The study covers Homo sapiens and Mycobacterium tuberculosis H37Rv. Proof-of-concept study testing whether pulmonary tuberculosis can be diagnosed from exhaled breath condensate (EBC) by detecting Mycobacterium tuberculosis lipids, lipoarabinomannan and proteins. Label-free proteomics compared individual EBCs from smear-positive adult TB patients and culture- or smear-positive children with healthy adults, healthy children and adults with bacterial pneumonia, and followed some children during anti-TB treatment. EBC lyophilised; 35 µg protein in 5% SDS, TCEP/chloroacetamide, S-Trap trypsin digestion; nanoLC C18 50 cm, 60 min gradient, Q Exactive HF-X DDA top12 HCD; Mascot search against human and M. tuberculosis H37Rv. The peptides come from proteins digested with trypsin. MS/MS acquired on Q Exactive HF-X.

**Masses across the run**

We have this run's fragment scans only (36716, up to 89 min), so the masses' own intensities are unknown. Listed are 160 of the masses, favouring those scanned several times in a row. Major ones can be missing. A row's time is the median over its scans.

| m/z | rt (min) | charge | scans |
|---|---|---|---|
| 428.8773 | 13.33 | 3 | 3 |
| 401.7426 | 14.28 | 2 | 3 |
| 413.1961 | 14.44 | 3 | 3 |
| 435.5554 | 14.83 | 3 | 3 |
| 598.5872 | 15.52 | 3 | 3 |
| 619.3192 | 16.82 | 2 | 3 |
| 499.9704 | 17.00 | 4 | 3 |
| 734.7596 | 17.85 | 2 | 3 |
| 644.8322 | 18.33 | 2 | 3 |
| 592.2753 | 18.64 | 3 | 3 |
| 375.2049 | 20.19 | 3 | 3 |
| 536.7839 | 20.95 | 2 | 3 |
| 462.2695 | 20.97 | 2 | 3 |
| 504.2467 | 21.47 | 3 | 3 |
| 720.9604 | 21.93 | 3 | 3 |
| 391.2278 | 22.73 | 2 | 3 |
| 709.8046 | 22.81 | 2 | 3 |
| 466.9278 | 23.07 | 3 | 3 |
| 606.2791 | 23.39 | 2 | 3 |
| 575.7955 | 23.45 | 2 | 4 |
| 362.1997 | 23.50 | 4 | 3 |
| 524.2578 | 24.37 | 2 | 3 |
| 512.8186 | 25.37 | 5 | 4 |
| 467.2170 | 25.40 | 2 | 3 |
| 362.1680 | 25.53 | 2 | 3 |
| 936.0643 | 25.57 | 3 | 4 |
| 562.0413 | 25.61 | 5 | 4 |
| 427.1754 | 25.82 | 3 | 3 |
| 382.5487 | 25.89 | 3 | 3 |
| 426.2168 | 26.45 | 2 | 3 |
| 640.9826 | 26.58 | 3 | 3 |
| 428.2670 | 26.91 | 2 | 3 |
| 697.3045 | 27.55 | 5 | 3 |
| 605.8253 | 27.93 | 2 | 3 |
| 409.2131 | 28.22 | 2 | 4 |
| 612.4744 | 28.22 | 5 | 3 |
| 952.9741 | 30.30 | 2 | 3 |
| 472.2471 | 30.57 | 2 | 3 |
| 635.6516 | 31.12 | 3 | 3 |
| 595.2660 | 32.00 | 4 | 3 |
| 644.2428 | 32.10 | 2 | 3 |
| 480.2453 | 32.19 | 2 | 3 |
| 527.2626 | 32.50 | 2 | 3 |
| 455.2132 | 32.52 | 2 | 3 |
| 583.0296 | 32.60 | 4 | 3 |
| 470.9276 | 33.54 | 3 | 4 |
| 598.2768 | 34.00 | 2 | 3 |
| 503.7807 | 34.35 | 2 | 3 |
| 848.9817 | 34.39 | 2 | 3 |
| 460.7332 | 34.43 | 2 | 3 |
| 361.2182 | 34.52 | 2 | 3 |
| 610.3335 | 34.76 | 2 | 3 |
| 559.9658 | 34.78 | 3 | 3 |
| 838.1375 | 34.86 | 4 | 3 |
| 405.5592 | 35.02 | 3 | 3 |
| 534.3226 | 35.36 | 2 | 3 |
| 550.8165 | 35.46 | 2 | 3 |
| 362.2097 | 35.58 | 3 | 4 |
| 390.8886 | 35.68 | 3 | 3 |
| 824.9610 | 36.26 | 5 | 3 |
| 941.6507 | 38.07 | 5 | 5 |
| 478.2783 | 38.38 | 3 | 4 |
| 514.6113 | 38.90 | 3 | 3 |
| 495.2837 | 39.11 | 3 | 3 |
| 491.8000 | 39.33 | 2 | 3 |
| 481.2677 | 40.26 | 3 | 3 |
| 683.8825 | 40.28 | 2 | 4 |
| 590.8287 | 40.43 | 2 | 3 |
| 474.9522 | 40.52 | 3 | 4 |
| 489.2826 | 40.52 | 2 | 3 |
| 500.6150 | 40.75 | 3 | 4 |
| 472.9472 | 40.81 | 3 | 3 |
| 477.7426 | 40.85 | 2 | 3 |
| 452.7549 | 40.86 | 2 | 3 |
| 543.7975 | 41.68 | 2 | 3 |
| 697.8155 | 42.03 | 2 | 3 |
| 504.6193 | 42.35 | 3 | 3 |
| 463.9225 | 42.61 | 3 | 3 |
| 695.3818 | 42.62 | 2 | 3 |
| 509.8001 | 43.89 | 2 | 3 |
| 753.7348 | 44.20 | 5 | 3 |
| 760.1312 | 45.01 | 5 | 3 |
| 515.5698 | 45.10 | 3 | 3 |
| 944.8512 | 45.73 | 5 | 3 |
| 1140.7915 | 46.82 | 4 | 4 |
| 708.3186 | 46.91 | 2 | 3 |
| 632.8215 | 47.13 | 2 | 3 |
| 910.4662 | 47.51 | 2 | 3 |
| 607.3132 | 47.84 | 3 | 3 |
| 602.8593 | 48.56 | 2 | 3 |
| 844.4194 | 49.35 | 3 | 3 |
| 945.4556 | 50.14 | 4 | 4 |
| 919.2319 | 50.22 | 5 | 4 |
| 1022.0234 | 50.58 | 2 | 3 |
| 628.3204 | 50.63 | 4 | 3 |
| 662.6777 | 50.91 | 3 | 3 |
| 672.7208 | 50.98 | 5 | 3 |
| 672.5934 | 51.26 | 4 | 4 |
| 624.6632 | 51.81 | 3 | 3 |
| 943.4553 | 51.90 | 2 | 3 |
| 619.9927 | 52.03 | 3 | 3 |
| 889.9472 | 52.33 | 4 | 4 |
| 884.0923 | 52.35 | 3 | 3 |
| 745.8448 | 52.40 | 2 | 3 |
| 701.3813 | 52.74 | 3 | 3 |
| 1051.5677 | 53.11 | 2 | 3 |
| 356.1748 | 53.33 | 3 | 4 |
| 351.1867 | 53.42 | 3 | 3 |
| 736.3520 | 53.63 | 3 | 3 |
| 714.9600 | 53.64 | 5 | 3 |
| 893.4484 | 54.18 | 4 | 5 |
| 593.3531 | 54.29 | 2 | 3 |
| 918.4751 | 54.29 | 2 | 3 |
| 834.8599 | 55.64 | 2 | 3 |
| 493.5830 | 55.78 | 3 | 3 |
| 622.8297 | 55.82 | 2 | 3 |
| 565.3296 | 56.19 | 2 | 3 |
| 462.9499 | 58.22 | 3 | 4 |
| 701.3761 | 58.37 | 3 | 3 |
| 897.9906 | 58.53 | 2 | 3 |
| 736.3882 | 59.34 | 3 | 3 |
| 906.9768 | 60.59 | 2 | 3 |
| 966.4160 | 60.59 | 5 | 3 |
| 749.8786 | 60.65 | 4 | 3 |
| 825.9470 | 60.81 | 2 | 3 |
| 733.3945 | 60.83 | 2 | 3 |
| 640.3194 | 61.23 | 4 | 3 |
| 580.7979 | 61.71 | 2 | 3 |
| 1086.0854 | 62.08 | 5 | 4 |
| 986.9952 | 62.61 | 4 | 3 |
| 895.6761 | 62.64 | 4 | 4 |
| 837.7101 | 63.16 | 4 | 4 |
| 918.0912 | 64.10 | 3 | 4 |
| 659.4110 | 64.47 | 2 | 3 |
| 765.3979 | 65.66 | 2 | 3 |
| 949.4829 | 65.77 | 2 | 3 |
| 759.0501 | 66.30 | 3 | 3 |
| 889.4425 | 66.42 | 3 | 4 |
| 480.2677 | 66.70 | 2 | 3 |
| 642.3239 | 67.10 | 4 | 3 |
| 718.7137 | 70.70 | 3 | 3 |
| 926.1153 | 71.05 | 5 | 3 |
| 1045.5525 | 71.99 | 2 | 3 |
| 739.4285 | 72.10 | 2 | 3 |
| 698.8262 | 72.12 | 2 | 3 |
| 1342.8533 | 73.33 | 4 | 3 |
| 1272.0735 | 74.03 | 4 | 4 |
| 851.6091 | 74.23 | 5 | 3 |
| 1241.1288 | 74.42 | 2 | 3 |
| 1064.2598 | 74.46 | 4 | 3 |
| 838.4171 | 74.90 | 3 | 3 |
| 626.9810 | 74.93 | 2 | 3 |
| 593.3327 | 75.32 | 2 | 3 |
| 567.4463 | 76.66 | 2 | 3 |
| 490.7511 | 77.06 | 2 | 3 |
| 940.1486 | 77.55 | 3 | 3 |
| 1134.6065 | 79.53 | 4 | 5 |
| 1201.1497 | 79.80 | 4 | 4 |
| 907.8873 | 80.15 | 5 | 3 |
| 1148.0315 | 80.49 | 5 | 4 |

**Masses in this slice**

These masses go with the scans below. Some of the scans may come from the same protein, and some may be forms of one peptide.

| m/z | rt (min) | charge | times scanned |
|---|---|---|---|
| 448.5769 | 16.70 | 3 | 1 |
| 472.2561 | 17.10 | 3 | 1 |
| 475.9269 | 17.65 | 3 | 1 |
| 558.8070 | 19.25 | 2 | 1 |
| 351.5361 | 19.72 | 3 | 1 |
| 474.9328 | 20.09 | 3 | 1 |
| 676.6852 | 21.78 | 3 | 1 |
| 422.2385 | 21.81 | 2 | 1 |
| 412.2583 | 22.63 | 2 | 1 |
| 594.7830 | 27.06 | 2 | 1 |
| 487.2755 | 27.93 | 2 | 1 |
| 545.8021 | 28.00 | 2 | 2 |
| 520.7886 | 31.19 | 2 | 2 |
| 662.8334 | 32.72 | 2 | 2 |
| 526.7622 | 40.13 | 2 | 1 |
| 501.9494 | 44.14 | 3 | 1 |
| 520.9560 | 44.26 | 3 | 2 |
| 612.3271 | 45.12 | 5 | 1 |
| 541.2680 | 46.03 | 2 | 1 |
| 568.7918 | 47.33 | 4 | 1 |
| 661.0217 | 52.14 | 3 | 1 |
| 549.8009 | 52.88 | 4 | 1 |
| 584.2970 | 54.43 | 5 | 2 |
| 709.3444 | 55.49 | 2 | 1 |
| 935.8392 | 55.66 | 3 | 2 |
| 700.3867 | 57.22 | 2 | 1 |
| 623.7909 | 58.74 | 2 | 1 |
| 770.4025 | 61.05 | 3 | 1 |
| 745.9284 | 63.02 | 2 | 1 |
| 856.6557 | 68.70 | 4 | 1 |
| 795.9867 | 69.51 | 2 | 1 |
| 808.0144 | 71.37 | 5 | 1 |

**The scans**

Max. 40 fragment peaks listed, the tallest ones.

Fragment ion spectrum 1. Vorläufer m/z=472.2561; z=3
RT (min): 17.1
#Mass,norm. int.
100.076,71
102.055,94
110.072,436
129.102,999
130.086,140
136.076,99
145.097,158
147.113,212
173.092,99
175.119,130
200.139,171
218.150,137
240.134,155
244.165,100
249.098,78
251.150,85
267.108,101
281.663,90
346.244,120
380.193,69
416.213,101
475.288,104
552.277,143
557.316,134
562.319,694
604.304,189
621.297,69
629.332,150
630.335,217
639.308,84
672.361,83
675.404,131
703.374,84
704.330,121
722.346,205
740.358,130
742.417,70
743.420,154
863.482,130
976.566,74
Marked peaks: 102.06 (immonium E), 110.07 (immonium H), 129.10 (y(1)-H2O), 130.09 (y(1)-NH3), 145.10 (a(2)), 147.11 (y(1)), 173.09 (b(2)), 200.14 (y(2)-H2O), 218.15 (y(2)), 249.10 (internal EH-H2O), 251.15 (internal HL), 267.11 (internal EH), 281.66 (y(5)^2+), 346.24 (y(3)), 380.19 (internal EHL), 416.21 (internal SEKA), 475.29 (y(4)), 552.28 (b(5)), 557.32 (y(10)^2+), 562.32 (y(5)), 621.30 (b(6)-H2O), 639.31 (b(6)), 672.36 (y(12)^2+), 675.40 (y(6)), 722.35 (b(7)-H2O), 740.36 (b(7)), 863.48 (y(8)), 976.57 (y(9))
Possible identities: {"ATEHLSTLSEKAK": "99%"}

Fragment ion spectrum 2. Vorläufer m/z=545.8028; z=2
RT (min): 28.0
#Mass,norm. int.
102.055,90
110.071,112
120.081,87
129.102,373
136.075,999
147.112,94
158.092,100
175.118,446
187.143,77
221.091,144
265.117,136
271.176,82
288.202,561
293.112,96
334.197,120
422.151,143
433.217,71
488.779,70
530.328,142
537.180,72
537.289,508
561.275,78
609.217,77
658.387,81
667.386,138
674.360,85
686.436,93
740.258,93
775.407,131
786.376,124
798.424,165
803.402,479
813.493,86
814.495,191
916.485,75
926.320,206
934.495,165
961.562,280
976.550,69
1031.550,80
Marked peaks: 102.06 (immonium E), 120.08 (immonium F), 158.09 (y(1)-NH3), 175.12 (y(1)), 271.18 (y(2)-NH3), 288.20 (y(2)), 433.22 (b(3)), 530.33 (y(4)), 537.29 (parent-NH3^2+), 561.28 (b(4)), 658.39 (y(5)), 674.36 (b(5)), 775.41 (a(6)), 786.38 (b(6)-NH3), 803.40 (b(6)), 916.49 (b(7)), 934.50 (y(7))
Possible identities: {"RFEQLELR": "99%"}

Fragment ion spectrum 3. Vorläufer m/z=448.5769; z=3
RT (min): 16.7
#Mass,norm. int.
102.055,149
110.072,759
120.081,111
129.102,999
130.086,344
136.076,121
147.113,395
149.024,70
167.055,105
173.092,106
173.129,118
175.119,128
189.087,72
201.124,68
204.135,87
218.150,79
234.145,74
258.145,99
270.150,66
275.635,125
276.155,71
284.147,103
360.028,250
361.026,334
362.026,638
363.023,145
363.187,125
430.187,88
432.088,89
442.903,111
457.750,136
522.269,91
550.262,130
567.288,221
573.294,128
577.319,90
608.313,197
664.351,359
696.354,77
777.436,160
Marked peaks: 102.06 (immonium E), 110.07 (immonium H), 129.10 (y(1)-H2O), 130.09 (y(1)-NH3), 147.11 (y(1)), 173.09 (y(3)-H2O^2+), 173.13 (internal LS-CO), 189.09 (internal ST), 201.12 (internal LS), 258.15 (y(2)-H2O), 275.64 (b(5)-NH3^2+), 276.16 (y(2)), 284.15 (b(5)^2+), 363.19 (y(3)), 442.90 (parent-NH3^3+), 457.75 (y(8)^2+), 522.27 (y(9)^2+), 550.26 (b(5)-NH3), 567.29 (b(5)), 577.32 (y(5)), 608.31 (y(11)^2+), 664.35 (y(6)), 777.44 (y(7))
Possible identities: {"KATEHLSTLSEK": "99%"}

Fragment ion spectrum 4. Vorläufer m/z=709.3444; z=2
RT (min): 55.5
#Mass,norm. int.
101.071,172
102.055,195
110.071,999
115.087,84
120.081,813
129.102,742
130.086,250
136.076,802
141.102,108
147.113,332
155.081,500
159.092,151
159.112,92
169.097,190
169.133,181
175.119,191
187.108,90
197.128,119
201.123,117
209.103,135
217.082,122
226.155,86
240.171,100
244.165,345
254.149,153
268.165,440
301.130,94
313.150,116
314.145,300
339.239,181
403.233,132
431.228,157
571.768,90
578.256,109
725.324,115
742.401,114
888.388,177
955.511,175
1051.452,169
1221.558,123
Marked peaks: 110.07 (immonium H), 120.08 (immonium F), 136.08 (immonium Y), 155.08 (internal PG), 169.13 (a(2)), 197.13 (b(2)), 209.10 (internal HA), 226.16 (a(3)), 254.15 (b(3)), 268.17 (internal PGL), 301.13 (internal YH), 314.15 (y(3)), 431.23 (internal PGLY), 578.26 (y(5)), 725.32 (y(6)), 888.39 (y(7)), 1051.45 (y(8)), 1221.56 (y(10))
Possible identities: {"VPGLYYFTYHAS": "99%"}

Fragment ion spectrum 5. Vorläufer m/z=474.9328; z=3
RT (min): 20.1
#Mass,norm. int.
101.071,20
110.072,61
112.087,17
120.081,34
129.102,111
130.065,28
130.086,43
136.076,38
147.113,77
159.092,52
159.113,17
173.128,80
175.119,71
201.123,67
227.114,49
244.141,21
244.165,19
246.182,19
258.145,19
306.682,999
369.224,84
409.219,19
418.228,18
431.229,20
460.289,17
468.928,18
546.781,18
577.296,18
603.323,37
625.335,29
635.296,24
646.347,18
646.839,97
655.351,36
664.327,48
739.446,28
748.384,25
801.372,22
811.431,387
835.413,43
Marked peaks: 112.09 (immonium R-NH3), 173.13 (a(2)), 175.12 (y(1)), 201.12 (b(2)), 244.14 (internal SR), 306.68 (y(5)^2+), 369.22 (y(3)), 468.93 (parent-H2O^3+), 546.78 (y(9)-NH3^2+), 603.32 (y(10)-NH3^2+), 646.35 (y(11)-H2O^2+), 646.84 (y(11)-NH3^2+), 655.35 (y(11)^2+), 811.43 (b(7))
Possible identities: {"LSIERPDSRPPR": "65%", "something unlisted": "35%"}

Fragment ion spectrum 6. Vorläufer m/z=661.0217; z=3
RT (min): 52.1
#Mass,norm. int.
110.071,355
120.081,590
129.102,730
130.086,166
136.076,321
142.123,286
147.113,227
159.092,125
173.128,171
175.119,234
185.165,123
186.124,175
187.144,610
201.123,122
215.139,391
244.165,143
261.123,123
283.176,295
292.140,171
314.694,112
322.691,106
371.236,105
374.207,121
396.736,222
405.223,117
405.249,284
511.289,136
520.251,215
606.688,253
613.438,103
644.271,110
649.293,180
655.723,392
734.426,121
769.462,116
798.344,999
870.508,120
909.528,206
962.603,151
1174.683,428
Marked peaks: 110.07 (immonium H), 136.08 (immonium Y), 187.14 (a(2)), 215.14 (b(2)), 283.18 (internal PGK), 292.14 (internal PGH), 374.21 (internal PYI), 405.22 (internal PGHL), 520.25 (internal PGHLD), 644.27 (y(5)), 649.29 (internal PGHLDE), 798.34 (y(7)), 870.51 (b(8))
Possible identities: {"ITPGKPYILTVPGHLDEM": "60%", "something unlisted": "40%"}

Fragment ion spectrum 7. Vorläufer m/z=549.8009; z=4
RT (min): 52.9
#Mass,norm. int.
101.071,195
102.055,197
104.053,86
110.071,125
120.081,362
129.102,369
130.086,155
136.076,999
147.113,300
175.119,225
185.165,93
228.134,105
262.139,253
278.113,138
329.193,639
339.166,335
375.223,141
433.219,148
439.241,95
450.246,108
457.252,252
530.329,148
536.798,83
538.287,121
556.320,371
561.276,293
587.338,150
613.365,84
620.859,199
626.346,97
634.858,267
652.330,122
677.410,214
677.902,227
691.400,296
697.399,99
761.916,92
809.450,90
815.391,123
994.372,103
Marked peaks: 101.07 (immonium Q), 102.06 (immonium E), 120.08 (immonium F), 129.10 (y(1)-H2O), 130.09 (y(1)-NH3), 136.08 (immonium Y), 147.11 (y(1)), 262.14 (y(2)), 278.11 (internal YN), 375.22 (y(3)), 433.22 (b(3)), 536.80 (b(8)^2+), 538.29 (y(4)), 561.28 (b(4)), 626.35 (b(10)-NH3^2+), 634.86 (b(10)^2+), 652.33 (y(5)), 691.40 (b(11)^2+), 697.40 (y(11)^2+), 761.92 (y(12)^2+), 809.45 (y(13)-H2O^2+), 815.39 (y(6))
Possible identities: {"RFEQLELRPVLYNYLDK": "99%"}

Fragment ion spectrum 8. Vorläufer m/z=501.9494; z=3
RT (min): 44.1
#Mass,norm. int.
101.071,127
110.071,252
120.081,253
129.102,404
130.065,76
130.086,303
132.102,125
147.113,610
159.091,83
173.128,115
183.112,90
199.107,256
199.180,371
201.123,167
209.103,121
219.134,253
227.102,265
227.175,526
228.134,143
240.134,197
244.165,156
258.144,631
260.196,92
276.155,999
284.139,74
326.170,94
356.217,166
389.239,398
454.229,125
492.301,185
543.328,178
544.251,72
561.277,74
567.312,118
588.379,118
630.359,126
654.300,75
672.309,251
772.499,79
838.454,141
Marked peaks: 101.07 (immonium Q), 110.07 (immonium H), 129.10 (y(1)-H2O), 130.09 (y(1)-NH3), 147.11 (y(1)), 159.09 (immonium W), 199.11 (a(2)), 227.10 (b(2)), 260.20 (y(2)), 326.17 (b(3)), 454.23 (b(4)), 543.33 (y(4)), 567.31 (b(5)), 630.36 (y(5)), 838.45 (y(7))
Possible identities: {"PEVQLVAHSPWLK": "99%"}

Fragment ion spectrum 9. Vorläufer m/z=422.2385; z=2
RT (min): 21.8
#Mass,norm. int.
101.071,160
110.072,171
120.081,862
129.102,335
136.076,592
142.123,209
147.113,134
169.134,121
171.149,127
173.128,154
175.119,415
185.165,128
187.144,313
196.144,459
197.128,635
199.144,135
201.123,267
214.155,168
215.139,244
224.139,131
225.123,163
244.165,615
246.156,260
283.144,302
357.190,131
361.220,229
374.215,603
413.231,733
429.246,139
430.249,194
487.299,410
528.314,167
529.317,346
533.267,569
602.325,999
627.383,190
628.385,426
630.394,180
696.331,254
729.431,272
Marked peaks: 101.07 (a(1)), 175.12 (y(1)), 214.16 (a(2)), 224.14 (b(2)-H2O), 225.12 (b(2)-NH3), 246.16 (y(2)), 357.19 (y(3)-NH3), 374.22 (y(3)), 413.23 (parent-H2O^2+), 487.30 (y(4)), 602.33 (y(5))
Possible identities: {"QLDIQAR": "99%"}

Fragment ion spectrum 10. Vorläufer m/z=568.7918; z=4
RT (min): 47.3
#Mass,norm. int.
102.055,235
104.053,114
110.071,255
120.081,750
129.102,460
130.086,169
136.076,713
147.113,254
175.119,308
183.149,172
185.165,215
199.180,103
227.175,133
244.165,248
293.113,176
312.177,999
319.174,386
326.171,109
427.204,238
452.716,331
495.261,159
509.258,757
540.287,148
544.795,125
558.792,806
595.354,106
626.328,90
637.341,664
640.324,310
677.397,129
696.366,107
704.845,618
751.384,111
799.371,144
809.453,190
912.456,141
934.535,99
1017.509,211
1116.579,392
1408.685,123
Marked peaks: 102.06 (a(1)), 110.07 (immonium H), 136.08 (immonium Y), 175.12 (y(1)), 293.11 (internal YE), 312.18 (y(2)), 319.17 (y(5)^2+), 326.17 (internal PLD), 427.20 (y(3)), 452.72 (b(8)^2+), 509.26 (b(9)^2+), 540.29 (y(4)), 558.79 (b(10)^2+), 637.34 (y(5)), 640.32 (b(11)^2+), 704.85 (b(12)^2+), 751.38 (y(6)), 1017.51 (b(9)), 1116.58 (b(10)), 1408.69 (b(12))
Possible identities: {"EGAIHREE(-h2o)LVYELNPLDHR": "30%", "E(-h2o)GAIHREELVYELNPLDHR": "30%", "EGAIHRE(-h2o)ELVYELNPLDHR": "30%", "something unlisted": "10%"}

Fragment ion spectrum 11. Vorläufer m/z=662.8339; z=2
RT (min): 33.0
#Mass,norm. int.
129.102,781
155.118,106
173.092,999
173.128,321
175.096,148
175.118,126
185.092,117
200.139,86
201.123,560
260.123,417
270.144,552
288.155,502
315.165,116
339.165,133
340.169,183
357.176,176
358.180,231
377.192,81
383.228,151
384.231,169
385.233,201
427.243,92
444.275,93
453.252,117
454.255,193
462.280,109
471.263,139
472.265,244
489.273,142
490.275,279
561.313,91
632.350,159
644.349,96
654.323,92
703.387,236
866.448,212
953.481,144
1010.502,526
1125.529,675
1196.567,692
Marked peaks: 175.12 (y(1)), 200.14 (b(2)), 315.17 (b(3)), 561.31 (y(4)), 632.35 (y(5)), 654.32 (parent-NH3^2+), 703.39 (y(6)), 866.45 (y(7)), 953.48 (y(8)), 1010.50 (y(9)), 1125.53 (y(10)), 1196.57 (y(11))
Possible identities: {"KADGSYAAWLSR": "99%"}

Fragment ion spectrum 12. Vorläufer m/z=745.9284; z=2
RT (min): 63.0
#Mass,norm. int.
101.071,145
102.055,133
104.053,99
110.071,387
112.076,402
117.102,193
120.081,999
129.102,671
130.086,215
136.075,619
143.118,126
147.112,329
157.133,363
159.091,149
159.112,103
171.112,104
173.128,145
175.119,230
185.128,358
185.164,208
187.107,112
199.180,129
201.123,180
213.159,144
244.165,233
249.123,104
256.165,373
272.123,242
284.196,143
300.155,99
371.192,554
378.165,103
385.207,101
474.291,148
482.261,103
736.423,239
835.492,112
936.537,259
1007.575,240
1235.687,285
Marked peaks: 129.10 (y(1)-H2O), 130.09 (y(1)-NH3), 136.08 (immonium Y), 147.11 (y(1)), 256.17 (b(2)), 300.16 (internal DLA), 371.19 (b(3)), 378.17 (internal YVD), 385.21 (internal K(fo)DL), 474.29 (y(4)), 736.42 (y(6)), 835.49 (y(7)), 936.54 (y(8)), 1007.58 (y(9)), 1235.69 (y(11))
Possible identities: {"VK(fo)DLATVYVDVLK": "85%", "(fo)-VKDLATVYVDVLK": "5%"}

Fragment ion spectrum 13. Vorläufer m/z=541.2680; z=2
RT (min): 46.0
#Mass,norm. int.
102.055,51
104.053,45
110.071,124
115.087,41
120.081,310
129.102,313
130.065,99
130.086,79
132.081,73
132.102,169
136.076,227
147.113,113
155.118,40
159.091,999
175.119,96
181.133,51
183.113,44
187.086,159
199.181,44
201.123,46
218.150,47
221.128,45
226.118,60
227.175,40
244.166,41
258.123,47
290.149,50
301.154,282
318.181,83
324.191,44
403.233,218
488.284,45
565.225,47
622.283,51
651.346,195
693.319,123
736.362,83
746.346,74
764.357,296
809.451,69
Marked peaks: 132.10 (y(1)), 136.08 (immonium Y), 159.09 (immonium W), 183.11 (b(2)-NH3), 258.12 (internal AW), 318.18 (y(2)), 622.28 (b(6)), 693.32 (b(7)), 736.36 (a(8)), 746.35 (b(8)-H2O), 764.36 (b(8))
Possible identities: {"KADGSYAAWL": "85%", "something unlisted": "15%"}

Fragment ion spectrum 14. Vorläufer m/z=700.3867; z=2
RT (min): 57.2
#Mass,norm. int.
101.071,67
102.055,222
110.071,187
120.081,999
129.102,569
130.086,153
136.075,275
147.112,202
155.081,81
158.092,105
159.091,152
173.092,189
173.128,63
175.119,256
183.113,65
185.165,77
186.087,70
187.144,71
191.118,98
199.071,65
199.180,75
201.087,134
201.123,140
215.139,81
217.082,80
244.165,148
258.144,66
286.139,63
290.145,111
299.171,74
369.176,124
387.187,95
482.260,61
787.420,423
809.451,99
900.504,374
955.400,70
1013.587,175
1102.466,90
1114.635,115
Marked peaks: 110.07 (immonium H), 120.08 (immonium F), 158.09 (y(1)-NH3), 173.13 (internal VT-CO), 175.12 (y(1)), 183.11 (internal VT-H2O), 187.14 (internal TL-CO), 201.12 (internal VT), 215.14 (internal TL), 258.14 (a(3)), 286.14 (b(3)), 369.18 (b(4)-H2O), 387.19 (b(4)), 482.26 (b(5)-H2O), 787.42 (y(7)), 900.50 (y(8)), 1013.59 (y(9)), 1114.64 (y(10))
Possible identities: {"ADVTLLSGFHALR": "90%"}

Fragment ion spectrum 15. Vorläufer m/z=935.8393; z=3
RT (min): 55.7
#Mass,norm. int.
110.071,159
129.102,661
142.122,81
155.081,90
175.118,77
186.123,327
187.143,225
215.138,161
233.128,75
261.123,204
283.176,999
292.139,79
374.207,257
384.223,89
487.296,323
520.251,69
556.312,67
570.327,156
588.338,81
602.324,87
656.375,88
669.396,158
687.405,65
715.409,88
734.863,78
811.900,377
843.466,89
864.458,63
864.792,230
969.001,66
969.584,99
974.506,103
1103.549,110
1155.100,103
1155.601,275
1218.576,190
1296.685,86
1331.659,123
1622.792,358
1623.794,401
Against scan 9, the neutral mass is about 1962.03 Da heavier. Shared peaks include that scan's y(1), y(4) and y(5).
Marked peaks: 110.07 (immonium H), 175.12 (y(1)), 187.14 (a(2)), 215.14 (b(2)), 283.18 (internal PGK), 292.14 (internal PGH), 374.21 (internal PYI), 384.22 (internal TPGK), 487.30 (y(4)), 520.25 (internal PGHLD), 588.34 (internal PYILT), 602.32 (y(5)), 656.38 (internal PGKPYI), 669.40 (b(13)^2+), 687.41 (internal PYILTV), 715.41 (y(6)), 734.86 (y(12)^2+), 811.90 (y(14)^2+), 843.47 (y(7)), 864.46 (y(23)^3+), 974.51 (y(8)), 1103.55 (y(9)), 1155.10 (y(20)^2+), 1155.60 (y(20)^2+ isotope), 1218.58 (y(10)), 1331.66 (y(11)), 1622.79 (y(14)), 1623.79 (y(14) isotope)
Possible identities: {"ITPGKPYILTVPGHLDEMQLDIQAR": "99%"}

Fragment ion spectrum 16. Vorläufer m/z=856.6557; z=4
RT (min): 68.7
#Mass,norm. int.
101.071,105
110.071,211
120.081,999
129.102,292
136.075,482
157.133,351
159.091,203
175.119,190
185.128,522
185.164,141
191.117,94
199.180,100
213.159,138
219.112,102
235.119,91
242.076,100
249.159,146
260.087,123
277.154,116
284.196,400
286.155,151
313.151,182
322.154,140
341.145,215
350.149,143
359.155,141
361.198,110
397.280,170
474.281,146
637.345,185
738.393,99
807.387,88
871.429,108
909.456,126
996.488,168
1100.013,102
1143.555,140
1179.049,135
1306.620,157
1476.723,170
Marked peaks: 110.07 (immonium H), 120.08 (immonium F), 136.08 (immonium Y), 159.09 (immonium W), 175.12 (y(1)), 242.08 (b(3)-H2O), 249.16 (internal YL-CO), 260.09 (b(3)), 277.15 (internal YL), 286.16 (internal VW), 322.15 (internal WY-CO), 341.15 (b(4)-H2O), 350.15 (internal WY), 359.16 (b(4)), 361.20 (y(2)), 474.28 (y(3)), 637.35 (y(4)), 738.39 (y(5)), 909.46 (y(7)), 996.49 (y(8)), 1100.01 (y(19)^2+), 1143.56 (y(9)), 1179.05 (y(21)^2+), 1306.62 (y(10)), 1476.72 (y(12))
Possible identities: {"GDSVVWYLFSAGNEADVHGIYFSGNTYLWR": "99%"}

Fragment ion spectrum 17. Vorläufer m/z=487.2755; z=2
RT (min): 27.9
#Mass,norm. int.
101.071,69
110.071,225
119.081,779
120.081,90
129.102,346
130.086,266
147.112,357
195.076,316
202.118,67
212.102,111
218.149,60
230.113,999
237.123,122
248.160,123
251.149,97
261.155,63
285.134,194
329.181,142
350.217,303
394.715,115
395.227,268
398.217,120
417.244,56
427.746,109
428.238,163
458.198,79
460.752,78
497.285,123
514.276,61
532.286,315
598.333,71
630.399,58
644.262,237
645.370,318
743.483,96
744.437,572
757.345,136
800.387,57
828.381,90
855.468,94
Marked peaks: 101.07 (immonium Q), 110.07 (immonium H), 120.08 (immonium F), 129.10 (y(1)-H2O), 130.09 (y(1)-NH3), 147.11 (y(1)), 202.12 (a(2)), 212.10 (b(2)-H2O), 230.11 (b(2)), 248.16 (y(2)), 251.15 (internal LH), 285.13 (internal HF), 329.18 (b(3)), 350.22 (internal VLH), 395.23 (y(3)), 398.22 (internal LHF), 427.75 (y(7)-H2O^2+), 428.24 (y(7)-NH3^2+), 497.29 (internal VLHF), 514.28 (y(4)-H2O), 532.29 (y(4)), 645.37 (y(5)), 744.44 (y(6)), 855.47 (y(7)-NH3)
Possible identities: {"TQVLHFTK": "99%"}

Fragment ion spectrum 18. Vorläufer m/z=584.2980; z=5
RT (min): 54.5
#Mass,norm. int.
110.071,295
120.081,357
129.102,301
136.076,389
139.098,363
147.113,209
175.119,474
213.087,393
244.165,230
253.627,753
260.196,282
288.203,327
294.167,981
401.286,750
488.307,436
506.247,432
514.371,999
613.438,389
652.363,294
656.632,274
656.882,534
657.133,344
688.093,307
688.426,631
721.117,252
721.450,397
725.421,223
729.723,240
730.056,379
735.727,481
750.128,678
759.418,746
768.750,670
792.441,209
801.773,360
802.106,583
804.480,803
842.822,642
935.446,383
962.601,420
Marked peaks: 110.07 (immonium H), 120.08 (immonium F), 129.10 (y(1)-H2O), 136.08 (immonium Y), 147.11 (y(1)), 260.20 (y(2)), 488.31 (y(4)), 688.43 (y(6)), 935.45 (b(15)^2+)
Possible identities: {"MSLHHLTIPYFRDEELSC(cam)TVVELK": "60%", "something unlisted": "40%"}

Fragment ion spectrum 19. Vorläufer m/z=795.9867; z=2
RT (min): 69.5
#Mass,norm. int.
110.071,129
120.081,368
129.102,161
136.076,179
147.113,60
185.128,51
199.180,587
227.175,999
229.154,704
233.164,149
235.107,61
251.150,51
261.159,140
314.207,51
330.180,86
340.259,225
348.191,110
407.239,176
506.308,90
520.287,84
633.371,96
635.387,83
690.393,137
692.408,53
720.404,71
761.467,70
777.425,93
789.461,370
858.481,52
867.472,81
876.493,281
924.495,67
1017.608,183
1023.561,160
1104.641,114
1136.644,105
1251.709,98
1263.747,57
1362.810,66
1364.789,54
Marked peaks: 110.07 (immonium H), 120.08 (immonium F), 199.18 (a(2)), 227.18 (b(2)), 229.15 (y(2)), 233.16 (internal LF-CO), 235.11 (internal FS), 251.15 (internal HL), 261.16 (internal LF), 330.18 (internal LFS-H2O), 340.26 (b(3)), 348.19 (internal LFS), 407.24 (internal VHLG), 520.29 (internal PSVVH), 633.37 (internal PSVVHL), 635.39 (y(6)), 1017.61 (y(10)), 1104.64 (y(11)), 1251.71 (y(12)), 1263.75 (b(12)), 1362.81 (b(13)), 1364.79 (y(13))
Possible identities: {"LLLFSPSVVHLGVPL": "99%"}

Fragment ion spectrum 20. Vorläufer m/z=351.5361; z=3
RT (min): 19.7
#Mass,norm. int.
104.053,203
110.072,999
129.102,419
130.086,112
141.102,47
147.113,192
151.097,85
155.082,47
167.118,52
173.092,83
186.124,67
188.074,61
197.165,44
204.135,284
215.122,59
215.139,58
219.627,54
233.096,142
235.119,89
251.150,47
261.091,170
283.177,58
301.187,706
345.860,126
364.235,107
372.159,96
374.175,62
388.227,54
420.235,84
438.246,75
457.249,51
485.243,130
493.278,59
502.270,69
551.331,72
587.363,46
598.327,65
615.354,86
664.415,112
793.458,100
Marked peaks: 104.05 (immonium M), 110.07 (immonium H), 129.10 (y(1)-H2O), 130.09 (y(1)-NH3), 147.11 (y(1)), 151.10 (y(3)^2+), 155.08 (internal PG), 186.12 (y(2)-H2O), 204.14 (y(2)), 219.63 (y(4)^2+), 233.10 (internal ME-CO), 235.12 (internal HP), 251.15 (internal LH), 261.09 (internal ME), 283.18 (y(3)-H2O), 301.19 (y(3)), 345.86 (parent-NH3^3+), 364.24 (internal ILH), 372.16 (b(3)-NH3), 374.18 (internal MEI), 388.23 (y(7)-H2O^2+), 420.24 (y(4)-H2O), 438.25 (y(4)), 485.24 (b(4)-NH3), 493.28 (internal EILH), 502.27 (b(4)), 551.33 (y(5)), 587.36 (a(5)), 598.33 (b(5)-NH3), 615.35 (b(5)), 664.42 (y(6)), 793.46 (y(7))
Possible identities: {"KMEILHPGK": "99%"}

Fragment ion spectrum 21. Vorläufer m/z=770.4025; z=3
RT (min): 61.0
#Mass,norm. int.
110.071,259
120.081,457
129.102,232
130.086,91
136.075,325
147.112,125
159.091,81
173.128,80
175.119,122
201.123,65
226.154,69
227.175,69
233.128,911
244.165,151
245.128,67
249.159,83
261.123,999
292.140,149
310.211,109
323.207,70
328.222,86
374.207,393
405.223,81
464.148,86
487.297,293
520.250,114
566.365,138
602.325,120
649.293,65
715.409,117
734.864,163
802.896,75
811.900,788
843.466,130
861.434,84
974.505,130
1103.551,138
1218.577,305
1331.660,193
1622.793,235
Compared with scan 15, the neutral mass is about 496.31 Da lighter. The peaks in common include scan 15's y(7), y(8), y(9), y(10), y(11), y(12)^2+, y(14) and y(14)^2+.
Marked peaks: 110.07 (immonium H), 136.08 (immonium Y), 173.13 (internal TV-CO), 175.12 (y(1)), 201.12 (internal TV), 227.18 (internal IL), 233.13 (a(2)), 261.12 (b(2)), 292.14 (internal PGH), 310.21 (internal ILT-H2O), 328.22 (internal ILT), 374.21 (b(3)), 405.22 (internal PGHL), 520.25 (internal PGHLD), 602.33 (y(5)), 649.29 (internal PGHLDE), 715.41 (y(6)), 734.86 (y(12)^2+), 802.90 (y(14)-H2O^2+), 811.90 (y(14)^2+), 843.47 (y(7)), 861.43 (y(15)^2+), 974.51 (y(8)), 1103.55 (y(9)), 1218.58 (y(10)), 1331.66 (y(11)), 1622.79 (y(14))
Possible identities: {"PYILTVPGHLDEMQLDIQAR": "95%"}

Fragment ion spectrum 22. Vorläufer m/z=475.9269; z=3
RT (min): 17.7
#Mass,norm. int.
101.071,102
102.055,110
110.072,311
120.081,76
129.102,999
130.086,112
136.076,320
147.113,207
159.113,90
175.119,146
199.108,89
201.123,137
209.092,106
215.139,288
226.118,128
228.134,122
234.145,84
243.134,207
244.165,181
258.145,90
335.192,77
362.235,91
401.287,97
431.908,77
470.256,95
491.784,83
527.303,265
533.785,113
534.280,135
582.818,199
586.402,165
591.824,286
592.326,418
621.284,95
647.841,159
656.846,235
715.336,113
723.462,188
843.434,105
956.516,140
Marked peaks: 101.07 (immonium Q), 102.06 (immonium E), 110.07 (immonium H), 129.10 (y(1)-H2O), 130.09 (y(1)-NH3), 147.11 (y(1)), 215.14 (a(2)), 234.15 (y(2)), 243.13 (b(2)), 335.19 (y(3)), 470.26 (b(4)), 533.79 (y(9)-H2O^2+), 534.28 (y(9)-NH3^2+), 592.33 (y(10)^2+), 647.84 (y(11)-H2O^2+), 656.85 (y(11)^2+), 715.34 (y(6)), 843.43 (y(7)), 956.52 (y(8))
Possible identities: {"IEVQLKNEHTSK": "99%"}

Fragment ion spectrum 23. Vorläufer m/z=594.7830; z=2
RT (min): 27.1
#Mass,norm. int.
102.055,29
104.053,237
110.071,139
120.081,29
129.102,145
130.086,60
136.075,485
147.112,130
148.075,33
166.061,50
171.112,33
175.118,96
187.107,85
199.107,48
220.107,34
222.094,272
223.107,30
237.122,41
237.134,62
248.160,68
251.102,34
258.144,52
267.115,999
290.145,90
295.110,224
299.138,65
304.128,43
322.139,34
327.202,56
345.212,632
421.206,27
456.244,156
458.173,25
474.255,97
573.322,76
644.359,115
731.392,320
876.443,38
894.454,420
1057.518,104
Marked peaks: 102.06 (immonium E), 104.05 (immonium M), 129.10 (y(1)-H2O), 130.09 (y(1)-NH3), 136.08 (immonium Y), 147.11 (y(1)), 171.11 (internal AV), 199.11 (internal PT), 223.11 (internal YS-CO), 248.16 (y(2)), 251.10 (internal YS), 258.14 (internal SAV), 267.12 (a(2)), 295.11 (b(2)), 304.13 (internal YSA-H2O), 322.14 (internal YSA), 327.20 (y(3)-H2O), 345.21 (y(3)), 421.21 (internal YSAV), 456.24 (y(4)-H2O), 458.17 (b(3)), 474.26 (y(4)), 573.32 (y(5)), 644.36 (y(6)), 731.39 (y(7)), 876.44 (y(8)-H2O), 894.45 (y(8)), 1057.52 (y(9))
Possible identities: {"MYYSAVEPTK": "99%"}

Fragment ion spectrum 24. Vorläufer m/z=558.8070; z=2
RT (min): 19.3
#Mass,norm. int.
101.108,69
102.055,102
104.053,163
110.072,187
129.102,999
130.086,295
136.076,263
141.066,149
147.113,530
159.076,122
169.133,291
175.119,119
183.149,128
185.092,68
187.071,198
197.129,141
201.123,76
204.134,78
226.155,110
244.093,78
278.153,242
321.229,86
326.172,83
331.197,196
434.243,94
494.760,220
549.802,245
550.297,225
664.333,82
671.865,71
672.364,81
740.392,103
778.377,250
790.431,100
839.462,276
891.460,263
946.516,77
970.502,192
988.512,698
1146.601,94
Marked peaks: 101.11 (a(1)), 102.06 (immonium E), 104.05 (immonium M), 129.10 (y(1)-H2O), 130.09 (y(1)-NH3), 147.11 (y(1)), 159.08 (internal EG-CO), 187.07 (internal EG), 226.16 (b(2)), 278.15 (y(2)), 321.23 (b(3)-H2O), 434.24 (y(4)), 494.76 (y(9)^2+), 549.80 (parent-H2O^2+), 550.30 (parent-NH3^2+), 664.33 (y(6)), 740.39 (b(7)), 778.38 (y(7)), 839.46 (b(8)), 891.46 (y(8)), 970.50 (b(9)), 988.51 (y(9))
Possible identities: {"KPLNTEGVMK": "99%"}

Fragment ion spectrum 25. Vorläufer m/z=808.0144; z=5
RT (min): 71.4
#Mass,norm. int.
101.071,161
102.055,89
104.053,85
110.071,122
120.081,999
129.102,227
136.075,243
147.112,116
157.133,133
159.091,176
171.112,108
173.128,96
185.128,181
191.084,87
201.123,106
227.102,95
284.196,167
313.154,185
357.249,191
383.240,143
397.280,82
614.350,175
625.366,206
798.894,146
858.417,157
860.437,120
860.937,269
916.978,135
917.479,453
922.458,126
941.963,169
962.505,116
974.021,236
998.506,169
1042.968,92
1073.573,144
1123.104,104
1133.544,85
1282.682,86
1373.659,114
Marked peaks: 101.07 (immonium Q), 102.06 (immonium E), 104.05 (immonium M), 110.07 (immonium H), 120.08 (immonium F), 129.10 (y(1)-H2O), 147.11 (y(1)), 191.08 (a(2)), 284.20 (internal VAL), 357.25 (y(3)), 614.35 (y(6)), 858.42 (y(8)), 922.46 (y(17)-NH3^2+), 1073.57 (y(20)^2+), 1123.10 (y(21)^2+), 1133.54 (y(10)), 1282.68 (y(24)^2+)
Possible identities: {"SMQGGLVGNDETVALTAFVTIALHHGLAVFQDEGAEPLK": "60%", "something unlisted": "40%"}

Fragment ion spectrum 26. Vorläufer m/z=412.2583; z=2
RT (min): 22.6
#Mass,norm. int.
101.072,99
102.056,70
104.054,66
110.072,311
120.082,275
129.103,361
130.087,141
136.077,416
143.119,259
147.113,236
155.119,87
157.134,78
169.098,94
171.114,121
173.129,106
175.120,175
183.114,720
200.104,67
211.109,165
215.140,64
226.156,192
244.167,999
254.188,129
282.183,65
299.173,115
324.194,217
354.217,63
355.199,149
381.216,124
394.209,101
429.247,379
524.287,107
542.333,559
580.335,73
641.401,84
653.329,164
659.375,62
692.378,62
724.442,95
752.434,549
Marked peaks: 101.07 (immonium Q), 129.10 (y(1)-H2O), 130.09 (y(1)-NH3), 143.12 (internal LG-CO), 147.11 (y(1)), 155.12 (a(2)), 171.11 (internal LG), 183.11 (b(2)), 226.16 (y(2)-H2O), 244.17 (y(2)), 254.19 (a(3)), 282.18 (b(3)), 299.17 (internal LGQ), 354.22 (y(3)-H2O), 355.20 (y(3)-NH3), 429.25 (y(4)), 542.33 (y(5)), 641.40 (y(6)), 724.44 (y(7))
Possible identities: {"VT(-h2o)VLGQPK": "90%"}

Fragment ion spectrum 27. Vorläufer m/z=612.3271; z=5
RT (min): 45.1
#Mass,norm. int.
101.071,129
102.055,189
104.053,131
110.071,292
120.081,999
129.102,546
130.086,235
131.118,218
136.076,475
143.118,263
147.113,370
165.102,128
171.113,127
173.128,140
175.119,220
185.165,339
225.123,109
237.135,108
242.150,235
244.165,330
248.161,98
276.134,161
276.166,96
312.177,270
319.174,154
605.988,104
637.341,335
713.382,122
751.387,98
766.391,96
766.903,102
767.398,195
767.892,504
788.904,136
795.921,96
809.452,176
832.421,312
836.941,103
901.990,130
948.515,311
Marked peaks: 101.07 (immonium Q), 102.06 (immonium E), 110.07 (immonium H), 136.08 (immonium Y), 175.12 (y(1)), 185.17 (a(2)), 242.15 (internal GAI), 312.18 (y(2)), 319.17 (y(5)^2+), 637.34 (y(5)), 751.39 (y(6)), 836.94 (b(14)-NH3^2+), 901.99 (b(15)^2+)
Possible identities: {"VLQIEK(cam)EGAIHREELVYELNPLDHR": "20%", "VLQIEKEGAIH(cam)REELVYELNPLDHR": "10%", "something unlisted": "70%"}

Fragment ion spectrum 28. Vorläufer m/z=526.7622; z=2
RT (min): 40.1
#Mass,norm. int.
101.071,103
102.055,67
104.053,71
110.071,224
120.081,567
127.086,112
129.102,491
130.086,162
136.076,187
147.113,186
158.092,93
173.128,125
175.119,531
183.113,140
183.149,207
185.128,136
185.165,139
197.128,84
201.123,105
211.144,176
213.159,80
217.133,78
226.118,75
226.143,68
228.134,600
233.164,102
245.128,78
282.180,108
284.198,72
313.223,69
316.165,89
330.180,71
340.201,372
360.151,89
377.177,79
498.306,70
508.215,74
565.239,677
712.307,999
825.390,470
Marked peaks: 101.07 (a(2)), 104.05 (immonium M), 120.08 (immonium F), 158.09 (y(1)-NH3), 175.12 (y(1)), 185.17 (internal VL-CO), 213.16 (internal VL), 228.13 (b(3)), 360.15 (y(3)-NH3), 377.18 (y(3)), 508.22 (y(4)), 565.24 (y(5)), 712.31 (y(6)), 825.39 (y(7))
Possible identities: {"AGVLFGMSDR": "99%"}

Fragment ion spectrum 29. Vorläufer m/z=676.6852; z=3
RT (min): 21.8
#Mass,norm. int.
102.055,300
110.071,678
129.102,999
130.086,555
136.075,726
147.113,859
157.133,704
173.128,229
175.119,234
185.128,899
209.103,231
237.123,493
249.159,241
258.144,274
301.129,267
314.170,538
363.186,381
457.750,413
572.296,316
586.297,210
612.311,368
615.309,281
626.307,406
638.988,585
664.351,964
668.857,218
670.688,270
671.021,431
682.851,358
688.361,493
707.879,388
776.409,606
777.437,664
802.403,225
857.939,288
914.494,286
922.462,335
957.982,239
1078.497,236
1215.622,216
Against scan 3, this peptide measures about 684.32 Da heavier. The peaks in common include scan 3's y(1), y(3), y(6), y(7) and y(8)^2+. Shifted by that mass, divided by the ion's charge: scan 3's b(5)^2+ to 626.31 (b(11)^2+ here).
Marked peaks: 102.06 (immonium E), 110.07 (immonium H), 129.10 (y(1)-H2O), 130.09 (y(1)-NH3), 136.08 (immonium Y), 147.11 (y(1)), 157.13 (a(2)), 185.13 (b(2)), 209.10 (internal HA), 258.14 (y(2)-H2O), 301.13 (internal YH), 314.17 (b(3)), 363.19 (y(3)), 457.75 (y(8)^2+), 572.30 (y(15)^3+), 615.31 (y(16)^3+), 626.31 (b(11)^2+), 638.99 (y(17)^3+), 664.35 (y(6)), 682.85 (b(12)^2+), 707.88 (y(13)^2+), 776.41 (y(14)^2+), 777.44 (y(7)), 857.94 (y(15)^2+), 914.49 (y(8)), 922.46 (y(16)^2+), 957.98 (y(17)^2+), 1215.62 (y(11))
Possible identities: {"LAEYHAKATEHLSTLSEK": "99%"}

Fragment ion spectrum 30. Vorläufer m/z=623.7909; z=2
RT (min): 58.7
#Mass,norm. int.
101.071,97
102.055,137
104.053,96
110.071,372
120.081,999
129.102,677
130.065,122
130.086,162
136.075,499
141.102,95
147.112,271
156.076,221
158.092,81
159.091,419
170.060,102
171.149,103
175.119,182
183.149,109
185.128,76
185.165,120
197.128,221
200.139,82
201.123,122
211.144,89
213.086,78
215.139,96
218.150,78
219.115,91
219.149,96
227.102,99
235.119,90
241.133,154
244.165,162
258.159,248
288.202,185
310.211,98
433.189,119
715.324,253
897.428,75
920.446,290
Marked peaks: 104.05 (immonium M), 110.07 (immonium H), 156.08 (y(1)), 159.09 (immonium W), 258.16 (a(2)), 433.19 (b(3)), 715.32 (y(6)), 897.43 (y(8)-CH4SO)
Possible identities: {"WVM(ox)VPMMSLH": "30%", "something unlisted": "70%"}

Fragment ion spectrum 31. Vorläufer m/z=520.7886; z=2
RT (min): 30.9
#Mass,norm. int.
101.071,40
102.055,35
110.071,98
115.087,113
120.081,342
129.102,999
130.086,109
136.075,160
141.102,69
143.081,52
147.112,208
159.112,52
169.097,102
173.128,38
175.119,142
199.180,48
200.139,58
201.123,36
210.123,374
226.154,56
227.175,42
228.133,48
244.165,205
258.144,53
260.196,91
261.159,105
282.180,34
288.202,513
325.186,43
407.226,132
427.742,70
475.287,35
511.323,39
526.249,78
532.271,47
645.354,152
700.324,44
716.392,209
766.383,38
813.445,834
Marked peaks: 102.06 (immonium E), 141.10 (internal PA-CO), 169.10 (internal PA), 175.12 (y(1)), 200.14 (a(2)), 210.12 (b(2)-H2O), 226.15 (internal KP), 228.13 (b(2)), 282.18 (internal PAL), 288.20 (y(2)), 325.19 (b(3)), 407.23 (y(7)^2+), 526.25 (internal PALED), 532.27 (y(4)), 645.35 (y(5)), 716.39 (y(6)), 813.45 (y(7))
Possible identities: {"(fo)-AKPALEDLR": "50%", "AK(fo)PALEDLR": "35%"}

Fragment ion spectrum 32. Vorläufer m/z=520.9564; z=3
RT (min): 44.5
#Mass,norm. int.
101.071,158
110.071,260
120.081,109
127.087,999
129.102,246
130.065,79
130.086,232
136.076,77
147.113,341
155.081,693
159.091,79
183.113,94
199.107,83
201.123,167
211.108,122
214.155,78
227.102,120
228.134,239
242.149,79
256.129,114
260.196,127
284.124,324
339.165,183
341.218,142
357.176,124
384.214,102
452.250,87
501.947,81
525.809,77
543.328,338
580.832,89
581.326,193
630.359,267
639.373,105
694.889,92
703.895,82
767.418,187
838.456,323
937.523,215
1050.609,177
Relative to scan 8, this peptide measures about 57.02 Da heavier. The peaks in common include that scan's y(1), y(2), y(4), y(5) and y(7). Moved by the same mass: that scan's b(2) to 284.12 (b(3) here).
Marked peaks: 101.07 (immonium Q), 110.07 (immonium H), 127.09 (a(2)), 129.10 (y(1)-H2O), 130.09 (y(1)-NH3), 147.11 (y(1)), 155.08 (b(2)), 159.09 (immonium W), 199.11 (internal PE-CO), 214.16 (internal QL-CO), 227.10 (internal PE), 228.13 (internal VQ), 242.15 (internal QL), 256.13 (a(3)), 260.20 (y(2)), 284.12 (b(3)), 339.17 (internal EVQ-H2O), 341.22 (internal VQL), 357.18 (internal EVQ), 384.21 (y(6)^2+), 501.95 (y(13)^3+), 525.81 (y(9)^2+), 543.33 (y(4)), 580.83 (y(10)-H2O^2+), 581.33 (y(10)-NH3^2+), 630.36 (y(5)), 639.37 (y(11)^2+), 694.89 (y(12)-H2O^2+), 703.90 (y(12)^2+), 767.42 (y(6)), 838.46 (y(7)), 937.52 (y(8)), 1050.61 (y(9))
Possible identities: {"GPEVQLVAHSPWLK": "99%"}

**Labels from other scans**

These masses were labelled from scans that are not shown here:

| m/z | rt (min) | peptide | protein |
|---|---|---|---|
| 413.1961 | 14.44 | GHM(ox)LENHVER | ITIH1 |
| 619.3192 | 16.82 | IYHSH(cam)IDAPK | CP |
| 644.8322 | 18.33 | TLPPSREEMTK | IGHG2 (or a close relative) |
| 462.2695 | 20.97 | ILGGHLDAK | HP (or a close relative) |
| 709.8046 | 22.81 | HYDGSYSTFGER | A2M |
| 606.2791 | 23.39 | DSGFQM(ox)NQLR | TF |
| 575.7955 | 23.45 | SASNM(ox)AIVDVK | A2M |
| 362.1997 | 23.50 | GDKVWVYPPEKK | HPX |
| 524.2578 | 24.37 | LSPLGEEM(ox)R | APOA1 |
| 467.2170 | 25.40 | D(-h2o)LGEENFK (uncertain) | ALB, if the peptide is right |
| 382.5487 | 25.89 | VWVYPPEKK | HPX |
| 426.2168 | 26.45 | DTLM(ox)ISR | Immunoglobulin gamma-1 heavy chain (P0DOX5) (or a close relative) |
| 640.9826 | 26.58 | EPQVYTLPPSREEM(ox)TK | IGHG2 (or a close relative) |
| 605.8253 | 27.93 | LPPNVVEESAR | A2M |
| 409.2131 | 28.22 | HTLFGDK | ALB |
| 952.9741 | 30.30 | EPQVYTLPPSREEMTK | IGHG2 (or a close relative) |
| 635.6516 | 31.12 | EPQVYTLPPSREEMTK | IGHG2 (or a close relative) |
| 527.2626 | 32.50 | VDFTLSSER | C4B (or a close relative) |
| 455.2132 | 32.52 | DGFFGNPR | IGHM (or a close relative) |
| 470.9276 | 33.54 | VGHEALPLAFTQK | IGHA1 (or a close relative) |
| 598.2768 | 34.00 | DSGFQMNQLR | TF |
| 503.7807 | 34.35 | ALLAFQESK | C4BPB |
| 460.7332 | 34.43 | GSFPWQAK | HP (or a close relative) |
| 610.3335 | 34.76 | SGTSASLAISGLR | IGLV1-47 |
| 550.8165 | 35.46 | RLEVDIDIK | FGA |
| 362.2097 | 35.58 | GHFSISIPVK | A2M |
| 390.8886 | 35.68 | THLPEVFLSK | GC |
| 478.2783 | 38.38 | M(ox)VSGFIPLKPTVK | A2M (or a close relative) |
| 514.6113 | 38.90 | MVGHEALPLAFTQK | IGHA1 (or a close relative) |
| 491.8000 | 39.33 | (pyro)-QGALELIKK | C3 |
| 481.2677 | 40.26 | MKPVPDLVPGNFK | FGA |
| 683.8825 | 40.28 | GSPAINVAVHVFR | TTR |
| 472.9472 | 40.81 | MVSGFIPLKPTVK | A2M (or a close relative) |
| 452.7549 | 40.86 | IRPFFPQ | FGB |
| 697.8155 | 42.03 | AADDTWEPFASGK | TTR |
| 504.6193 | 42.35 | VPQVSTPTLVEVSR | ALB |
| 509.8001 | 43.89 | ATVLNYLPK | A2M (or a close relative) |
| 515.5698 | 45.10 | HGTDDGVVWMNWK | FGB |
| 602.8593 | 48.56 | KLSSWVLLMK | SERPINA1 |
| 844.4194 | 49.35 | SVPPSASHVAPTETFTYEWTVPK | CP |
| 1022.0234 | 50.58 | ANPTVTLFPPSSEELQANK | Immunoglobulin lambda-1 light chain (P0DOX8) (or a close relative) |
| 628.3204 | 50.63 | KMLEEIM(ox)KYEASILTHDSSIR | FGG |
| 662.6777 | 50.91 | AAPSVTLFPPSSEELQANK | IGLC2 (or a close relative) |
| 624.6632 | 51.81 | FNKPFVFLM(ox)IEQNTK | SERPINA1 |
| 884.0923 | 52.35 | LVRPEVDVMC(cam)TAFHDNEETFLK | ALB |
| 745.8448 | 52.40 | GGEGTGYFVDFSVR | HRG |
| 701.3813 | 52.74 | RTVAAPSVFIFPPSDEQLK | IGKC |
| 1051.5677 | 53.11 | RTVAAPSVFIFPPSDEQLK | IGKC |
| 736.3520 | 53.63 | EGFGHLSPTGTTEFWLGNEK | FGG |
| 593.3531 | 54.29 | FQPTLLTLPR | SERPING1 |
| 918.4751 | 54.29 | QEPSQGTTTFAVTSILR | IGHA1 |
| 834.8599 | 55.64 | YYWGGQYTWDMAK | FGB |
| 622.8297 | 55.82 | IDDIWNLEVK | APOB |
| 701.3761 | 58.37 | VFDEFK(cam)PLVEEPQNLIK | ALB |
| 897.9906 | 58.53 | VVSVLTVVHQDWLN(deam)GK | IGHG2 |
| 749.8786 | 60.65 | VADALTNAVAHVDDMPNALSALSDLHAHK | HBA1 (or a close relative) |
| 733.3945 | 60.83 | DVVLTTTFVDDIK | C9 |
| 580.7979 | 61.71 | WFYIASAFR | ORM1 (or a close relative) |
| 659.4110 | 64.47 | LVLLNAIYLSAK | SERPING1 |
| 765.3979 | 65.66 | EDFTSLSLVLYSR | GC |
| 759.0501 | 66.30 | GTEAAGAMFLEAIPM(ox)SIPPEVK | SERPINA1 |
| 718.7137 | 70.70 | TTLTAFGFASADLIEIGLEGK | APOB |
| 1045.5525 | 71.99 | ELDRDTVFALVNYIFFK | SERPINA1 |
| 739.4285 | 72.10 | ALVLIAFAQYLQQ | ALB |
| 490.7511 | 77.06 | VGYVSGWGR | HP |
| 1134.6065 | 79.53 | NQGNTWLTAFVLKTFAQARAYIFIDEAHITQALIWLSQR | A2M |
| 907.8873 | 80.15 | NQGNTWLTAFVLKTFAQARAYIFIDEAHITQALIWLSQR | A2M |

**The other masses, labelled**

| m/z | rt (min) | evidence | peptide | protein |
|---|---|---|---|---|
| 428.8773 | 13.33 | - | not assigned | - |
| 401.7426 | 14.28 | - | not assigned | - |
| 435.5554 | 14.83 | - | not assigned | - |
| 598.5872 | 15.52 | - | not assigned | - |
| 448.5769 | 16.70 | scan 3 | KATEHLSTLSEK | APOA1 |
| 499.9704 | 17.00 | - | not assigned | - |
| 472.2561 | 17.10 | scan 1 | ATEHLSTLSEKAK | APOA1 |
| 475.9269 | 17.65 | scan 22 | IEVQLKNEHTSK | PROS1 |
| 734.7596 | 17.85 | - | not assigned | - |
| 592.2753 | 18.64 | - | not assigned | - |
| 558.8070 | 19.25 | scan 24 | KPLNTEGVMK | F13A1 |
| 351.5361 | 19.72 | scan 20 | KMEILHPGK | C6 |
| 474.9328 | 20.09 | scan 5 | LSIERPDSRPPR (uncertain) | C4B (or a close relative), if the peptide is right |
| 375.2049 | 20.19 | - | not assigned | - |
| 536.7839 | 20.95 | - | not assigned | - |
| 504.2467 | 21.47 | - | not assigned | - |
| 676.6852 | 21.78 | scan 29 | LAEYHAKATEHLSTLSEK | APOA1 |
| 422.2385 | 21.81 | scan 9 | QLDIQAR | C4B (or a close relative) |
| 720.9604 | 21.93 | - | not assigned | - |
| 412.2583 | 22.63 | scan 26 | VT(-h2o)VLGQPK | Immunoglobulin lambda-1 light chain (P0DOX8) (or a close relative) |
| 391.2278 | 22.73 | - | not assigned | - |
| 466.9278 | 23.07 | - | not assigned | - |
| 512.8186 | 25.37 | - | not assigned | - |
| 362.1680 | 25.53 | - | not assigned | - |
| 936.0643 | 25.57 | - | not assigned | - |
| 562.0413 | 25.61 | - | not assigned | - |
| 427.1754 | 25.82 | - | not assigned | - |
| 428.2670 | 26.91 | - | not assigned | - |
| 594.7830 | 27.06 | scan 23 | MYYSAVEPTK | CP |
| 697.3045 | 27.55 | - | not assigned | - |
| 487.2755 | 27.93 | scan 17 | TQVLHFTK | C4B (or a close relative) |
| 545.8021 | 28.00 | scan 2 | RFEQLELR | C4B (or a close relative) |
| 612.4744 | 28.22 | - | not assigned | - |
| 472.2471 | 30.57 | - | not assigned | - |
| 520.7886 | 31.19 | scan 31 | (fo)-AKPALEDLR (site uncertain) | APOA1 |
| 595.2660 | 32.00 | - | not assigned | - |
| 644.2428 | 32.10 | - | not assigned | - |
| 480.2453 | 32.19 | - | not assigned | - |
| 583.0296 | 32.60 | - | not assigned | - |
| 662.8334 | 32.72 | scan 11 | KADGSYAAWLSR | C4B (or a close relative) |
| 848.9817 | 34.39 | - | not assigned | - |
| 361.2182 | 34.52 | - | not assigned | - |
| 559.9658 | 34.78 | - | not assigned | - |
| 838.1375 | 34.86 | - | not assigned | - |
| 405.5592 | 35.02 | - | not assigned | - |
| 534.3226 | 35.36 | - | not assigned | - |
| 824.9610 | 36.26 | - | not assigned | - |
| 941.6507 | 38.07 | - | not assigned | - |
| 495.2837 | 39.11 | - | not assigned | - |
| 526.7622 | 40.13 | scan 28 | AGVLFGMSDR | DBH |
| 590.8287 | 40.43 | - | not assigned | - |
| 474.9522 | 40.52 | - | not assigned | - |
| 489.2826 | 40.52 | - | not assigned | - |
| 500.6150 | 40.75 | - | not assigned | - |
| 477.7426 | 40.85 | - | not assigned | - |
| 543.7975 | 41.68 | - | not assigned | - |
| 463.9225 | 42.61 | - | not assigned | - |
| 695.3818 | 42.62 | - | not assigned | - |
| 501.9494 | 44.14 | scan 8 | PEVQLVAHSPWLK | C4B (or a close relative) |
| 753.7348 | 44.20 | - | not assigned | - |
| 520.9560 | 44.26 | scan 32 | GPEVQLVAHSPWLK | C4B (or a close relative) |
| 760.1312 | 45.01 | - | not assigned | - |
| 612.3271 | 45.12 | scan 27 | VLQIEK(cam)EGAIHREELVYELNPLDHR (only a guess) | C4B (or a close relative), if the peptide is right |
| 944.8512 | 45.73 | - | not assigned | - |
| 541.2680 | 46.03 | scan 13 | KADGSYAAWL | C4B (or a close relative) |
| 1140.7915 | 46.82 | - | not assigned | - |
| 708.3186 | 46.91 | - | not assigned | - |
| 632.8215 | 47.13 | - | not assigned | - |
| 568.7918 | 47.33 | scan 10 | EGAIHREE(-h2o)LVYELNPLDHR (site uncertain) | C4B (or a close relative) |
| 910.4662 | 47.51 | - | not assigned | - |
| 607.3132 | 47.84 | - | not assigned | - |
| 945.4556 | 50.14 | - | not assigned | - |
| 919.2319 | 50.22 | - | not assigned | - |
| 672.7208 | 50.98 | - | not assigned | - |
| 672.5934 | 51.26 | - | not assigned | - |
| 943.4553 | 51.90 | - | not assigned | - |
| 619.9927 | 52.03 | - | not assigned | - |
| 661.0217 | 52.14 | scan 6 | ITPGKPYILTVPGHLDEM (uncertain) | C4B (or a close relative), if the peptide is right |
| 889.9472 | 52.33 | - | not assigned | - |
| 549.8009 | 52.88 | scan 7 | RFEQLELRPVLYNYLDK | C4B (or a close relative) |
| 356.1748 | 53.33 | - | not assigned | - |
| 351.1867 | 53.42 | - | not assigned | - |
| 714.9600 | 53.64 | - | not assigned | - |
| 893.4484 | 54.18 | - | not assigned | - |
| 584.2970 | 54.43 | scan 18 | MSLHHLTIPYFRDEELSC(cam)TVVELK (uncertain) | SERPINA3, if the peptide is right |
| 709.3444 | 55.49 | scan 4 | VPGLYYFTYHAS | C1QB |
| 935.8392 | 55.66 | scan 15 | ITPGKPYILTVPGHLDEMQLDIQAR | C4B (or a close relative) |
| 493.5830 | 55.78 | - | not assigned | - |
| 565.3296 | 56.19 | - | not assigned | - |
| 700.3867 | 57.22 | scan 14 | ADVTLLSGFHALR | C4B (or a close relative) |
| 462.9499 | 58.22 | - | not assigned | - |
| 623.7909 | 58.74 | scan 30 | WVM(ox)VPMMSLH (only a guess) | SERPINA3, if the peptide is right |
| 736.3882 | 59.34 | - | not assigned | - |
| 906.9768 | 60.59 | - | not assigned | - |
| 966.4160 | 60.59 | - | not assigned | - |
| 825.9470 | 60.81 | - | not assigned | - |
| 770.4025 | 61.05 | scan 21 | PYILTVPGHLDEMQLDIQAR | C4B (or a close relative) |
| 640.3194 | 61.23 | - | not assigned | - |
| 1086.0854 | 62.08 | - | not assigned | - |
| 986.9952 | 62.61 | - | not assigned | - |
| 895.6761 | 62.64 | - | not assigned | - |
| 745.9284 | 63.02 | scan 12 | VK(fo)DLATVYVDVLK (site uncertain) | APOA1 |
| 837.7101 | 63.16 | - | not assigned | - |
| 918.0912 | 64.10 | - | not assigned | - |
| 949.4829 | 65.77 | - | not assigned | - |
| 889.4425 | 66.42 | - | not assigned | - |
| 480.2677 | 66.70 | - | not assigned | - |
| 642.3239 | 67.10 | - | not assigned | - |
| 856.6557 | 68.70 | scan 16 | GDSVVWYLFSAGNEADVHGIYFSGNTYLWR | CP |
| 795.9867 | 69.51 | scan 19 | LLLFSPSVVHLGVPL | C4B (or a close relative) |
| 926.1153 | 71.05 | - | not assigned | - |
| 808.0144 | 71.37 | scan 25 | SMQGGLVGNDETVALTAFVTIALHHGLAVFQDEGAEPLK (uncertain) | C4B (or a close relative), if the peptide is right |
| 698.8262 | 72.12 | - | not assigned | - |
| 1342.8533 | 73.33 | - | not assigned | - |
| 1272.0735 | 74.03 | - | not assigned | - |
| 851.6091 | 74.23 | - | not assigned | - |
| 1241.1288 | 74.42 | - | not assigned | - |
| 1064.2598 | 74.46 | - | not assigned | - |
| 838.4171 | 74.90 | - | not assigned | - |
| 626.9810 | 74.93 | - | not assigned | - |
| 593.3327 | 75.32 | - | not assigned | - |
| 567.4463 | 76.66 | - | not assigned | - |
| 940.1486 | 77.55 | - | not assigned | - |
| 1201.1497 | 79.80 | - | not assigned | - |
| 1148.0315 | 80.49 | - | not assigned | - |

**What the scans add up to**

- Scans 1, 3, 12, 29 and 31: 5 peptides of Apolipoprotein A-I (APOA1, P02647). These scans cover residues 35-47 and 213-239 of its 267 residues.
- Scans 2, 7, 8, 9, 10, 11, 13, 14, 15, 17, 19, 21 and 32: 13 peptides of Complement C4-B (C4B, P0C0L5). These scans cover residues 23-37, 105-118, 245-269, 845-861, 936-954, 1061-1072, 1486-1498 and 1648-1655 of its 1744 residues. Each could also come from a close relative. Scans 5, 6, 25 and 27 may belong here too.
- Scans 16 and 23: 2 peptides of Ceruloplasmin (CP, P00450). These scans cover residues 538-547 and 639-668 of its 1065 residues.